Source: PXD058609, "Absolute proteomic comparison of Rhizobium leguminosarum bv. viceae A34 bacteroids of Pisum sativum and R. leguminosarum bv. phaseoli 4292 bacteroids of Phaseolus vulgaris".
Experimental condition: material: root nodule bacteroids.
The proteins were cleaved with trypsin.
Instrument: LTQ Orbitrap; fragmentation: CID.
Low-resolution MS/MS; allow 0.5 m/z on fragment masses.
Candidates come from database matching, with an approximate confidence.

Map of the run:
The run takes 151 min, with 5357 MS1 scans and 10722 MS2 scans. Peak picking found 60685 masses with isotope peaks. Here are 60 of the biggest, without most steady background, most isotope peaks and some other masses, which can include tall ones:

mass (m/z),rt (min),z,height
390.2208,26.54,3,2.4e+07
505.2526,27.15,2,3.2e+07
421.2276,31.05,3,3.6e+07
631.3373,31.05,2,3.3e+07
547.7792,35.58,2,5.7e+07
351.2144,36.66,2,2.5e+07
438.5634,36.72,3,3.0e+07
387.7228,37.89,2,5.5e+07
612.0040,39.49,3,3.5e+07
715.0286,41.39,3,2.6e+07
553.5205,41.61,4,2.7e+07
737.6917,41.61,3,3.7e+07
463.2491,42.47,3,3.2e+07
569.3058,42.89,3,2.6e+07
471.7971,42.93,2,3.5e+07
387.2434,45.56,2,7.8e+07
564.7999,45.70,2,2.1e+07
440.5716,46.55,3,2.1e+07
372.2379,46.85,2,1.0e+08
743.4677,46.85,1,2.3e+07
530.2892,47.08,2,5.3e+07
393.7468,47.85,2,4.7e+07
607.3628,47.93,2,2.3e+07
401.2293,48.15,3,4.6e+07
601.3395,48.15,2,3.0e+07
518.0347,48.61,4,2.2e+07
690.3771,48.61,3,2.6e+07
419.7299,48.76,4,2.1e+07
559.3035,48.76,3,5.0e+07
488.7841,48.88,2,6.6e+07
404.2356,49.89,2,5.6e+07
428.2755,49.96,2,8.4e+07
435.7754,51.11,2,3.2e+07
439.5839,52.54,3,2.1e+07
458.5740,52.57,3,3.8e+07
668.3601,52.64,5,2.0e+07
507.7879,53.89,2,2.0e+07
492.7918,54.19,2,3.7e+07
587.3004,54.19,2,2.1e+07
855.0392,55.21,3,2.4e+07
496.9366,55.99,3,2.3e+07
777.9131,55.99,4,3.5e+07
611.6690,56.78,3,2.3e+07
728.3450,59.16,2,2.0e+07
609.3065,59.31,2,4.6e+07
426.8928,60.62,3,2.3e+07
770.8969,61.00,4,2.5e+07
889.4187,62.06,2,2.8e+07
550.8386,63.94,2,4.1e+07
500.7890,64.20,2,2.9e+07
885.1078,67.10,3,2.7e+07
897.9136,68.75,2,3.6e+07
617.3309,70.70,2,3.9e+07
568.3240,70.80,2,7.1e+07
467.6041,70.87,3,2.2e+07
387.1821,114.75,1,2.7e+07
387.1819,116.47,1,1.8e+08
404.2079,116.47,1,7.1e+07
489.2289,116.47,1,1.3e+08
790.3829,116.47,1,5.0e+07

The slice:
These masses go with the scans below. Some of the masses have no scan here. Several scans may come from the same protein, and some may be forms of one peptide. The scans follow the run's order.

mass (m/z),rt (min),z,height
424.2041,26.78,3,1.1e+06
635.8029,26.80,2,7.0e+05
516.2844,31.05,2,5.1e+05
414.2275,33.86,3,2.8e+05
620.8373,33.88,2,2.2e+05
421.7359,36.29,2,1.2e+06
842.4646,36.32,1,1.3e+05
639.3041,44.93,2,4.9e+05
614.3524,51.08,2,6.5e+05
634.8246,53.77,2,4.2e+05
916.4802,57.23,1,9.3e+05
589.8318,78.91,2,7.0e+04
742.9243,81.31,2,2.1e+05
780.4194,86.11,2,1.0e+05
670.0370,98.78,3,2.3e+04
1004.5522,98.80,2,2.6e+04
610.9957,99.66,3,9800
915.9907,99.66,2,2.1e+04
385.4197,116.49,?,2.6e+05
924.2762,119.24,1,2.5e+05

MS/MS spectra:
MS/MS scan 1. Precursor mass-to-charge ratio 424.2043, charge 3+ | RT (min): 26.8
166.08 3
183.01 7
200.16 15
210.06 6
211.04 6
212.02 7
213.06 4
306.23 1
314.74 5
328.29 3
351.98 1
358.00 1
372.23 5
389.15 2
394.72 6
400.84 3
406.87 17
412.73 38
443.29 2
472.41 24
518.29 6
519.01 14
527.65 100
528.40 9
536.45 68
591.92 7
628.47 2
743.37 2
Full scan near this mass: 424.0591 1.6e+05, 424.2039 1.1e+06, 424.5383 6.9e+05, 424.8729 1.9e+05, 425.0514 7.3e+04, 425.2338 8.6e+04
Peptide call: AQQTVDNAHMR
Estimated confidence: firm
Protein: DUF4170 domain-containing protein (B5P46_07125, A0A2Z4YJS1)
Peak labels: 200.16 is b2, 306.23 is y2, 314.74 is y5++, 328.29 is b3, 372.23 is y6++, 412.73 is y7-H2O++, 443.29 is y3, 472.41 is y8++, 536.45 is y9++, 628.47 is y5, 743.37 is y6

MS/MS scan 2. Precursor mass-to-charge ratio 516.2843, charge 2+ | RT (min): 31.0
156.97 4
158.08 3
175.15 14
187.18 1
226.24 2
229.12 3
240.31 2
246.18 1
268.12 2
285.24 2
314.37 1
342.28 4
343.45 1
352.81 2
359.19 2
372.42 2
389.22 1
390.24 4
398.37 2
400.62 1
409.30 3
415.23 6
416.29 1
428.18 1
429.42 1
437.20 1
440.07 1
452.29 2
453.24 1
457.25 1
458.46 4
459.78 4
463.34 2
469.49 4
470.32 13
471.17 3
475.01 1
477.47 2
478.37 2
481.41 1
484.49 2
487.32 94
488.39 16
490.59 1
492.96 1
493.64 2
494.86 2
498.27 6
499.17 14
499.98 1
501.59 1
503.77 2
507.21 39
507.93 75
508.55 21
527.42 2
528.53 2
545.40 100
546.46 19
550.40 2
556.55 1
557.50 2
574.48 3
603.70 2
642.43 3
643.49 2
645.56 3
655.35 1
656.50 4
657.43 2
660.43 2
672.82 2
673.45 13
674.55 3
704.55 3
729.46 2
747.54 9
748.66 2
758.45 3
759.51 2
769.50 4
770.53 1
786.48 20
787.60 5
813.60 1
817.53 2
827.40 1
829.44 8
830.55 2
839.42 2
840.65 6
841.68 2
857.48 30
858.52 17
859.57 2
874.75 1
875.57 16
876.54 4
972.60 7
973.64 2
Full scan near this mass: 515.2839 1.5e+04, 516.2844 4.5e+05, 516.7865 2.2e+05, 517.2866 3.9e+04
Peptide call: RQSDSVLAR
Estimated confidence: firm
Protein: Extracellular solute-binding protein (EHI47_23315, A0A444HT13)
Peak labels: 175.15 is y1, 229.12 is y2-NH3, 342.28 is y3-NH3, 359.19 is y3, 372.42 is b3, 458.46 is y4, 470.32 is b4-NH3, 471.17 is b4-NH3 iso1, 487.32 is b4, 488.39 is b4 iso1, 507.21 is p-H2O++, 545.40 is y5, 546.46 is y5 iso1, 574.48 is b5, 642.43 is y6-H2O, 660.43 is y6, 673.45 is b6, 674.55 is b6 iso1, 729.46 is y7-H2O, 747.54 is y7, 748.66 is y7 iso1, 758.45 is a7, 769.50 is b7-NH3, 770.53 is b7-NH3 iso1, 786.48 is b7, 787.60 is b7 iso1, 829.44 is a8, 857.48 is b8, 875.57 is y8, 876.54 is y8 iso1

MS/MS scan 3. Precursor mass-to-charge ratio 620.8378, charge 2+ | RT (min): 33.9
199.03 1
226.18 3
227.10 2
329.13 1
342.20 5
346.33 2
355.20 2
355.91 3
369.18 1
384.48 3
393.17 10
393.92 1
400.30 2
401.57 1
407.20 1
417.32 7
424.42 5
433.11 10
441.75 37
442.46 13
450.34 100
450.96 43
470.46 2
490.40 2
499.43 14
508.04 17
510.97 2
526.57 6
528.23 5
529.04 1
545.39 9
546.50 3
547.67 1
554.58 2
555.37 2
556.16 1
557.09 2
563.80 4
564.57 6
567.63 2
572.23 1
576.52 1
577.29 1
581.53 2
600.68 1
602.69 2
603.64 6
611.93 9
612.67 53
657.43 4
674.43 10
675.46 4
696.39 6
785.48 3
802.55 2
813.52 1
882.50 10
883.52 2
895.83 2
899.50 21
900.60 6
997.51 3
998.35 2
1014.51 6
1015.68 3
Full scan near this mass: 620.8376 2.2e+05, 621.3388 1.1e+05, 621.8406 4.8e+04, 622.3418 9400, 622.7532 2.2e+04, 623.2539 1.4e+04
Peptide call: LLDPQEKARGN
Estimated confidence: firm
Protein: DUF4170 domain-containing protein (B5P46_07125, A0A2Z4YJS1)
Peak labels: 342.20 is b3, 346.33 is y3, 400.30 is y4-NH3, 417.32 is y4, 450.34 is y8++, 508.04 is y9++, 528.23 is y5-NH3, 529.04 is y5-NH3 iso1, 545.39 is y5, 546.50 is y5 iso1, 564.57 is y10++, 611.93 is p-H2O++, 612.67 is p-NH3++, 657.43 is y6-NH3, 674.43 is y6, 675.46 is y6 iso1, 696.39 is b6, 785.48 is y7-NH3, 882.50 is y8-NH3, 883.52 is y8-NH3 iso1, 899.50 is y8, 900.60 is y8 iso1, 997.51 is y9-NH3, 1014.51 is y9, 1015.68 is y9 iso1

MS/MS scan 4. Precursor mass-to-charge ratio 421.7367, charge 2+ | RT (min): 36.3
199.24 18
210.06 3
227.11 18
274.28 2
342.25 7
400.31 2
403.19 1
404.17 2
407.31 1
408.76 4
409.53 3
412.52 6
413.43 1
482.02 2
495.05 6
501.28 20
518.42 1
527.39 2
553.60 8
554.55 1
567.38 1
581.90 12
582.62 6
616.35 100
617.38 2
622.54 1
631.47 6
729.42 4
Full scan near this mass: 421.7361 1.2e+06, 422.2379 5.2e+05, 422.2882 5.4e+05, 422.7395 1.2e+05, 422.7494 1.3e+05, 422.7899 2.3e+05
Relative to scan 3, this peptide measures about 398.20 Da lighter. Shared peaks include that scan's b3. Shifted by that mass: that scan's y8 to 501.28 (y4 here), y9 to 616.35 (y5 here).
Peptide call: LLDPQEK
Estimated confidence: firm
Protein: DUF4170 domain-containing protein (B5P46_07125, A0A2Z4YJS1)
Peak labels: 199.24 is a2, 227.11 is b2, 342.25 is b3, 501.28 is y4, 567.38 is b5, 616.35 is y5, 617.38 is y5 iso1, 729.42 is y6

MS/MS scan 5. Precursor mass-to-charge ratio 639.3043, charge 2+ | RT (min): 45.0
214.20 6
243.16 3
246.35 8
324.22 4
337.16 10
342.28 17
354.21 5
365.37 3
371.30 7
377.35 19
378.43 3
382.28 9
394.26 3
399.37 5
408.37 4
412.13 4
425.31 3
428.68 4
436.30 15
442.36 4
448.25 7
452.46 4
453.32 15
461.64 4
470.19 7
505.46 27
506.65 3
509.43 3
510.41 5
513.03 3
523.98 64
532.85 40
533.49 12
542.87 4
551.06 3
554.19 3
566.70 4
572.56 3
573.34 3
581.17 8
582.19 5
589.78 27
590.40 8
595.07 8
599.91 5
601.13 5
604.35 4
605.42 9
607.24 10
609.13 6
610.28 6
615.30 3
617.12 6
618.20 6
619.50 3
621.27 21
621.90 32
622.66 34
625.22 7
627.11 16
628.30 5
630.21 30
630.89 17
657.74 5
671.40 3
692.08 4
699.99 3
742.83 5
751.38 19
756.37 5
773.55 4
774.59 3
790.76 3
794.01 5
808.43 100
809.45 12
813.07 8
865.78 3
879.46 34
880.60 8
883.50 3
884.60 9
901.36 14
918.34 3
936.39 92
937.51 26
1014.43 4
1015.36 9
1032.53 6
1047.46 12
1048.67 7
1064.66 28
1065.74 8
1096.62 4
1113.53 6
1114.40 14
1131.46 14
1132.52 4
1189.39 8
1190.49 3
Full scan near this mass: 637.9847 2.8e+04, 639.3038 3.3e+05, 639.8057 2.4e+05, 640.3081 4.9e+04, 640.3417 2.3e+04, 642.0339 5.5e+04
Peptide call: VNQGAGDMGAMVK
Estimated confidence: firm
Protein: Extracellular solute-binding protein (EHI47_23315, A0A444HT13)
Peak labels: 214.20 is b2, 246.35 is y2, 324.22 is b3-H2O, 342.28 is b3, 371.30 is a4, 377.35 is y3, 378.43 is y3 iso1, 382.28 is b4-NH3, 399.37 is b4, 442.36 is a5, 448.25 is y4, 453.32 is b5-NH3, 470.19 is b5, 505.46 is y5, 506.65 is y5 iso1, 509.43 is b6-H2O, 523.98 is y11-H2O++, 532.85 is y11++, 589.78 is y12++, 625.22 is b7-NH3, 630.21 is p-H2O++, 751.38 is y7, 756.37 is b8-NH3, 773.55 is b8, 808.43 is y8, 809.45 is y8 iso1, 879.46 is y9, 880.60 is y9 iso1, 883.50 is b10-H2O, 901.36 is b10, 936.39 is y10, 937.51 is y10 iso1, 1014.43 is b11-H2O, 1015.36 is b11-NH3, 1032.53 is b11, 1047.46 is y11-NH3, 1064.66 is y11, 1065.74 is y11 iso1, 1113.53 is b12-H2O, 1114.40 is b12-NH3, 1131.46 is b12, 1132.52 is b12 iso1

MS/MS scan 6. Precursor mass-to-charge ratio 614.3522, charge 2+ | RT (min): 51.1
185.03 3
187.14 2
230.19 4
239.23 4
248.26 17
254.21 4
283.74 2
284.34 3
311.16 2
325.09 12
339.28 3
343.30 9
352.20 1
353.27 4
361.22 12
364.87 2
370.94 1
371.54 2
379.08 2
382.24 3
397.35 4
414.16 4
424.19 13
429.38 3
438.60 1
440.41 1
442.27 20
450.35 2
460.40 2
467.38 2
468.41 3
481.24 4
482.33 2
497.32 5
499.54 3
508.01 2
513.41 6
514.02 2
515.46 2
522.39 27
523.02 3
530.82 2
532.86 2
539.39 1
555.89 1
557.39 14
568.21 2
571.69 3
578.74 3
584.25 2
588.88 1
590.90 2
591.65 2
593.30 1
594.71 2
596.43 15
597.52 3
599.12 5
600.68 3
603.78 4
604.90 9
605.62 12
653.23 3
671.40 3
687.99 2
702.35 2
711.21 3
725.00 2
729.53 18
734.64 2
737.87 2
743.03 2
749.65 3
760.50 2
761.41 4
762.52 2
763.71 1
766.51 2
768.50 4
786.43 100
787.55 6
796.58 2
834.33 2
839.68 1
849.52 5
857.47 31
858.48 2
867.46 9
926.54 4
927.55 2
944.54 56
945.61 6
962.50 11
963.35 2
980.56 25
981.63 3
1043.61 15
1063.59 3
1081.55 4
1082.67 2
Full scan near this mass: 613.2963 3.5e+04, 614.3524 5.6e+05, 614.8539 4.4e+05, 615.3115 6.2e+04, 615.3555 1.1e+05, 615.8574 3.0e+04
Peptide call: LAVSAGDGPVITK
Estimated confidence: firm
Protein: Extracellular solute-binding protein (EHI47_23315, A0A444HT13)
Peak labels: 230.19 is y2-H2O, 248.26 is y2, 284.34 is b3, 343.30 is a4 or y3-H2O, 353.27 is b4-H2O, 361.22 is y3, 424.19 is b5-H2O, 442.27 is b5, 481.24 is b6-H2O, 482.33 is b6-H2O iso1, 522.39 is y11++, 557.39 is y5, 596.43 is y6-H2O, 597.52 is y6-H2O iso1, 605.62 is p-H2O++, 671.40 is b8, 729.53 is y7, 786.43 is y8, 787.55 is y8 iso1, 849.52 is b10-H2O, 857.47 is y9, 858.48 is y9 iso1, 867.46 is b10, 926.54 is y10-H2O, 944.54 is y10, 945.61 is y10 iso1, 962.50 is b11-H2O, 963.35 is b11-H2O iso1, 980.56 is b11, 981.63 is b11 iso1, 1043.61 is y11, 1063.59 is b12-H2O, 1081.55 is b12, 1082.67 is b12 iso1

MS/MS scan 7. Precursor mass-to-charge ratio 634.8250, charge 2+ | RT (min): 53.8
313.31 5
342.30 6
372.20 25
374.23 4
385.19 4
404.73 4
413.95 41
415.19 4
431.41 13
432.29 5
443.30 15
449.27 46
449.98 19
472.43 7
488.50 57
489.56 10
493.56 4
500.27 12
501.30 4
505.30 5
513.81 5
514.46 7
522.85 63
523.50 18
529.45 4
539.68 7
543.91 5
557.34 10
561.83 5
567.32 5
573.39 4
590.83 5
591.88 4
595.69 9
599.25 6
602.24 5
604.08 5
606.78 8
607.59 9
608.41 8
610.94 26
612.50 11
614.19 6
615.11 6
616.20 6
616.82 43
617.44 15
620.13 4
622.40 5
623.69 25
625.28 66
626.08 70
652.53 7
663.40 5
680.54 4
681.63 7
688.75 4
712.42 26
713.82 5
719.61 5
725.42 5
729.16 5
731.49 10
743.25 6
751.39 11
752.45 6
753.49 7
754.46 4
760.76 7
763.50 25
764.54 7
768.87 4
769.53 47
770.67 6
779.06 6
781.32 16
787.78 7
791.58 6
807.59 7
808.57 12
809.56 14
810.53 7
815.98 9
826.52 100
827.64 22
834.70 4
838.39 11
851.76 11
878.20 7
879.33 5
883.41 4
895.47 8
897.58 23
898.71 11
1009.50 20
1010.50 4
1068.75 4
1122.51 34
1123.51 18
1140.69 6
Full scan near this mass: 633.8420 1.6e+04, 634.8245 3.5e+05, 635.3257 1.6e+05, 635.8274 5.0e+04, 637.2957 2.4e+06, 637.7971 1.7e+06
Peptide call: (pyro)-QIFAGGSHGGNLK
Estimated confidence: firm
Protein: Alkanesulfonate monooxygenase (ssuD, A0A2Z4YB77)
Peak labels: 372.20 is b3, 374.23 is y3, 413.95 is y9++, 431.41 is y4, 432.29 is y4 iso1, 443.30 is b4, 449.27 is y10++, 488.50 is y5, 489.56 is y5 iso1, 500.27 is b5, 501.30 is b5 iso1, 522.85 is y11++, 557.34 is b6, 625.28 is y6, 626.08 is p-H2O++, 712.42 is y7, 751.39 is y8-H2O, 763.50 is b8-H2O, 764.54 is b8-H2O iso1, 769.53 is y8, 770.67 is y8 iso1, 781.32 is b8, 826.52 is y9, 827.64 is y9 iso1, 838.39 is b9, 895.47 is b10, 897.58 is y10, 898.71 is y10 iso1, 1009.50 is b11, 1010.50 is b11 iso1, 1122.51 is b12, 1123.51 is b12 iso1

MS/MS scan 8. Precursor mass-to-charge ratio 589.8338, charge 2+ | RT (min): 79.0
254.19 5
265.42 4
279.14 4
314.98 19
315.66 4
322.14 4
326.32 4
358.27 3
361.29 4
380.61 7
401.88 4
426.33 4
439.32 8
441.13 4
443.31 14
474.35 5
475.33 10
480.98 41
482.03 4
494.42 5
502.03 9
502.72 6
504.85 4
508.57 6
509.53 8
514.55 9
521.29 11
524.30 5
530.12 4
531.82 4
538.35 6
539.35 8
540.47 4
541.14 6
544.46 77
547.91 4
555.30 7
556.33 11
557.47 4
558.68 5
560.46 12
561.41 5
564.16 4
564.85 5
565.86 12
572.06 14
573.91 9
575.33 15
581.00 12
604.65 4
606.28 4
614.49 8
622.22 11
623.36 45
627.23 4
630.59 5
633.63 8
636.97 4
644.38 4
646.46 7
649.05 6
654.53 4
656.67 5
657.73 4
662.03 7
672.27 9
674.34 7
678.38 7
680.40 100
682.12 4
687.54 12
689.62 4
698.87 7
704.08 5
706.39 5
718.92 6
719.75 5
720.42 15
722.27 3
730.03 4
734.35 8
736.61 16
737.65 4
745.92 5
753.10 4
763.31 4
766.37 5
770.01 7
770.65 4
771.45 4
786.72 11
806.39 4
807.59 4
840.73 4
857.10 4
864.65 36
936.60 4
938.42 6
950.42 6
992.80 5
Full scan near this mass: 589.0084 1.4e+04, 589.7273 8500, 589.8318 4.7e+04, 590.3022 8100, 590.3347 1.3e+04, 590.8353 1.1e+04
Peptide call: NSLGAISTLFR
Estimated confidence: good
Protein: Restriction endonuclease (GUK36_22845, A0A444HQT9)
Peak labels: 314.98 is b3, 322.14 is y2, 426.33 is b5-NH3, 443.31 is b5, 538.35 is b6-H2O, 539.35 is b6-NH3, 556.33 is b6, 557.47 is b6 iso1, 581.00 is p-H2O++, 623.36 is y5, 736.61 is y6, 737.65 is y6 iso1, 864.65 is y8

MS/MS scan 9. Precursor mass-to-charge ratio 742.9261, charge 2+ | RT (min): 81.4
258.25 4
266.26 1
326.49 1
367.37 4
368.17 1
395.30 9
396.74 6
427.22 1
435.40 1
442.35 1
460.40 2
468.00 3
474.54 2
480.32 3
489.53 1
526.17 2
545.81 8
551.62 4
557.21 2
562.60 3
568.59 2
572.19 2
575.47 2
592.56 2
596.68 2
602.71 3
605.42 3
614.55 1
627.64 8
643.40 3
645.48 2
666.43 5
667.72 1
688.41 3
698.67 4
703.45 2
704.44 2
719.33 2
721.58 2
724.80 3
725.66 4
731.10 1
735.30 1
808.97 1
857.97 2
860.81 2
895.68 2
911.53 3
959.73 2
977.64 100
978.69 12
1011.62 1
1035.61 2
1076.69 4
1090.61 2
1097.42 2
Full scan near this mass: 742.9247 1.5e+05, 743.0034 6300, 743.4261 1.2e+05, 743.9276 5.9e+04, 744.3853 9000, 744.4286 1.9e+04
Peptide call: (pyro)-QGLLLPVDDYIKK
Estimated confidence: good
Protein: Extracellular solute-binding protein (EHI47_23315, A0A444HT13)
Peak labels: 258.25 is y2-NH3, 367.37 is a4, 395.30 is b4, 480.32 is a5, 545.81 is y9++, 605.42 is b6, 666.43 is y5, 977.64 is y8, 978.69 is y8 iso1

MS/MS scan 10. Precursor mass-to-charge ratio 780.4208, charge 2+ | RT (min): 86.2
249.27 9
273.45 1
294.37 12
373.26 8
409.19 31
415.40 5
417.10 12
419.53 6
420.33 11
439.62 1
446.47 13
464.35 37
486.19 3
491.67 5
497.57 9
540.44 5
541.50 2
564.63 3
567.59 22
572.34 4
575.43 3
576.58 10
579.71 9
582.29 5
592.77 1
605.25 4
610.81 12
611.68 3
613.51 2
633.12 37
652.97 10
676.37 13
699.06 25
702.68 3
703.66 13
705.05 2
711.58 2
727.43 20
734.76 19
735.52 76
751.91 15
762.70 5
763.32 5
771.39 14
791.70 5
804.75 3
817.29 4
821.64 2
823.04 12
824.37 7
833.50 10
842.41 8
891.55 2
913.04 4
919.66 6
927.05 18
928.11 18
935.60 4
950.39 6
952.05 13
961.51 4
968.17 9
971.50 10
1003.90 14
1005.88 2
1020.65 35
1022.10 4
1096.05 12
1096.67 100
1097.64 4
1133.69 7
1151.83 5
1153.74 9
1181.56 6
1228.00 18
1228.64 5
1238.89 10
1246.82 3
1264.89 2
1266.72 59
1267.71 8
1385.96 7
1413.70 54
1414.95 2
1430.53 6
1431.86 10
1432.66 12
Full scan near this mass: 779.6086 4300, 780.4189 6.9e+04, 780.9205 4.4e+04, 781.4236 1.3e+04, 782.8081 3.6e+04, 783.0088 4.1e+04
Peptide call: (pyro)-QALIMAVDRDGLFK
Estimated confidence: firm
Protein: Peptide/nickel transport system substrate-binding protein (GGI64_005188, A0A7Z0E306)
Peak labels: 294.37 is y2, 409.19 is b4, 464.35 is y4, 540.44 is b5, 541.50 is b5 iso1, 576.58 is y10++, 633.12 is y11++, 735.52 is y6, 771.39 is p-H2O++, 833.50 is y7-NH3, 1020.65 is y9, 1096.67 is b10, 1097.64 is b10 iso1, 1133.69 is y10-H2O, 1153.74 is b11, 1246.82 is y11-H2O, 1264.89 is y11, 1266.72 is b12, 1267.71 is b12 iso1, 1413.70 is b13, 1431.86 is y13-NH3

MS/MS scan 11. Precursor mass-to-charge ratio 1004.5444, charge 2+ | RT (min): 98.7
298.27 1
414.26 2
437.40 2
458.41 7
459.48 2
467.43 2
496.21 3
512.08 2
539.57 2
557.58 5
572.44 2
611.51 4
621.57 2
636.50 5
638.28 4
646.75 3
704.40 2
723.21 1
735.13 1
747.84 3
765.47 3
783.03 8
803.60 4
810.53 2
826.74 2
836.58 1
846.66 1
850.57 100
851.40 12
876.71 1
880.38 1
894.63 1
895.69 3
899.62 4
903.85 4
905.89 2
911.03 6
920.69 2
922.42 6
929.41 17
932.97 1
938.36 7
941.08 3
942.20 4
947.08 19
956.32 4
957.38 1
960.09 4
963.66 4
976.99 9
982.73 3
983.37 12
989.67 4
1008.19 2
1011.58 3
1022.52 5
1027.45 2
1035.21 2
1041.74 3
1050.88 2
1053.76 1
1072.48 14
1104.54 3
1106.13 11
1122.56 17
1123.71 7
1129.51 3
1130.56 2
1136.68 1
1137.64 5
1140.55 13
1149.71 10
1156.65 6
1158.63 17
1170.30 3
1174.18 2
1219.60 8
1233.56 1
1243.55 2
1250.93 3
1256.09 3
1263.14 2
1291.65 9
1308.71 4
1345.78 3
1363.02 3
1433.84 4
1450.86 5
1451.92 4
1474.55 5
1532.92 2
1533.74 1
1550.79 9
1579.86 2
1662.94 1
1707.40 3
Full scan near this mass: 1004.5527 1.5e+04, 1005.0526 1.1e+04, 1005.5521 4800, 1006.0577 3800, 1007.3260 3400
Peptide call: TGGNVESILSSLPPVVRWP
Estimated confidence: good
Protein: Oxygen-dependent coproporphyrinogen-III oxidase (hemF, B5ZY73)
Peak labels: 458.41 is y3, 459.48 is y3 iso1, 850.57 is y7, 851.40 is y7 iso1, 947.08 is b18++, 963.66 is y8, 1027.45 is b11-H2O, 1137.64 is y10, 1140.55 is b12-H2O, 1158.63 is b12, 1250.93 is y11, 1345.78 is y12-H2O, 1450.86 is y13, 1550.79 is b16

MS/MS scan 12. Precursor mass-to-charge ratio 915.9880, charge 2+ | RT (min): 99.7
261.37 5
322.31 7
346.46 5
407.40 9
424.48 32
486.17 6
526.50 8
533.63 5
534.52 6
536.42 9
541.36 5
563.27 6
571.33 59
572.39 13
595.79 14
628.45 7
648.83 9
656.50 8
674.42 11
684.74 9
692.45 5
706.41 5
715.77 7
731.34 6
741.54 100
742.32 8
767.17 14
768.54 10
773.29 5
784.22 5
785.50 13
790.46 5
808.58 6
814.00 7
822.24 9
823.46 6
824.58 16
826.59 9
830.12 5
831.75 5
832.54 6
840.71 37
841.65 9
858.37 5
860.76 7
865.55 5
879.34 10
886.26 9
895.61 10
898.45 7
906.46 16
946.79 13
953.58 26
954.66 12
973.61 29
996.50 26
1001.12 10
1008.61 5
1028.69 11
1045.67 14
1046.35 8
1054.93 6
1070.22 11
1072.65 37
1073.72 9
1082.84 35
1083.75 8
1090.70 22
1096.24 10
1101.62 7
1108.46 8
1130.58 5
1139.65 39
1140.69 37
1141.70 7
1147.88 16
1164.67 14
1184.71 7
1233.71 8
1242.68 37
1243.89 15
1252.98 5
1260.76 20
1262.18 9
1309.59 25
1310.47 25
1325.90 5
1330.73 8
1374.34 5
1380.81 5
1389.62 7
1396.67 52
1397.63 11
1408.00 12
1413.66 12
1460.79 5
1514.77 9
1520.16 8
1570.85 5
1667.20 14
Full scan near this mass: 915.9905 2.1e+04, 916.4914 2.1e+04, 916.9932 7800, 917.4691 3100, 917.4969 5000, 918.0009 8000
Peptide call: TYGISGLGEIVGLFYNK
Estimated confidence: firm
Protein: Extracellular solute-binding protein (EHI47_23315, A0A444HT13)
Peak labels: 261.37 is y2, 322.31 is b3, 407.40 is a4 or y3-NH3, 424.48 is y3, 571.33 is y4, 572.39 is y4 iso1, 674.42 is b7-H2O, 692.45 is b7, 731.34 is b8-H2O, 741.54 is y6, 784.22 is y15++, 840.71 is y7, 841.65 is y7 iso1, 865.55 is y16++, 953.58 is y8, 954.66 is y8 iso1, 973.61 is b10-H2O, 1072.65 is b11-H2O, 1073.72 is b11-H2O iso1, 1082.84 is y9, 1083.75 is y9 iso1, 1090.70 is b11, 1139.65 is y10, 1147.88 is b12, 1242.68 is b13-H2O, 1252.98 is y11, 1260.76 is b13, 1309.59 is y12, 1310.47 is y12 iso1, 1396.67 is y13, 1397.63 is y13 iso1, 1408.00 is b14, 1570.85 is b15

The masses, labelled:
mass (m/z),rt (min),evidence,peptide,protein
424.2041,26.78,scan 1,AQQTVDNAHMR,DUF4170 domain-containing protein (A0A2Z4YJS1)
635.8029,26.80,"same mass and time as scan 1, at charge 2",AQQTVDNAHMR,DUF4170 domain-containing protein (A0A2Z4YJS1)
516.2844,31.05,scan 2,RQSDSVLAR,Extracellular solute-binding protein (A0A444HT13)
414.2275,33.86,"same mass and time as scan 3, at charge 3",LLDPQEKARGN,DUF4170 domain-containing protein (A0A2Z4YJS1)
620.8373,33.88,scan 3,LLDPQEKARGN,DUF4170 domain-containing protein (A0A2Z4YJS1)
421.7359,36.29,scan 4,LLDPQEK,DUF4170 domain-containing protein (A0A2Z4YJS1)
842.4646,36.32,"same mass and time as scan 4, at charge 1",LLDPQEK,DUF4170 domain-containing protein (A0A2Z4YJS1)
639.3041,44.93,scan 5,VNQGAGDMGAMVK,Extracellular solute-binding protein (A0A444HT13)
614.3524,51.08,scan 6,LAVSAGDGPVITK,Extracellular solute-binding protein (A0A444HT13)
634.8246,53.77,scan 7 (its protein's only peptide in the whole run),(pyro)-QIFAGGSHGGNLK,ssuD (rests on one peptide)
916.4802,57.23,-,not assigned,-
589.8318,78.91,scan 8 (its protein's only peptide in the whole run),NSLGAISTLFR,Restriction endonuclease (A0A444HQT9) (rests on one peptide)
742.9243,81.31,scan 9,(pyro)-QGLLLPVDDYIKK,Extracellular solute-binding protein (A0A444HT13)
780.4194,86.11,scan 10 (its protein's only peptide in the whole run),(pyro)-QALIMAVDRDGLFK,Peptide/nickel transport system substrate-binding protein (A0A7Z0E306) (rests on one peptide)
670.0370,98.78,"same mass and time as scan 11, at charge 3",TGGNVESILSSLPPVVRWP,hemF
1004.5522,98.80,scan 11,TGGNVESILSSLPPVVRWP,hemF
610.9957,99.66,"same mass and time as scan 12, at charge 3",TYGISGLGEIVGLFYNK,Extracellular solute-binding protein (A0A444HT13)
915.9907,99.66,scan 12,TYGISGLGEIVGLFYNK,Extracellular solute-binding protein (A0A444HT13)
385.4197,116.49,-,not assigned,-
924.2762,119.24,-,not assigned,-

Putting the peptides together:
- Scans 1, 3 and 4: 3 peptides of DUF4170 domain-containing protein (B5P46_07125, A0A2Z4YJS1). These scans cover residues 53-63 and 72-82 of its 82 residues.
- Scans 2, 5, 6, 9 and 12: 5 peptides of Extracellular solute-binding protein (EHI47_23315, A0A444HT13). These scans cover residues 88-126, 132-140 and 153-169 of its 445 residues.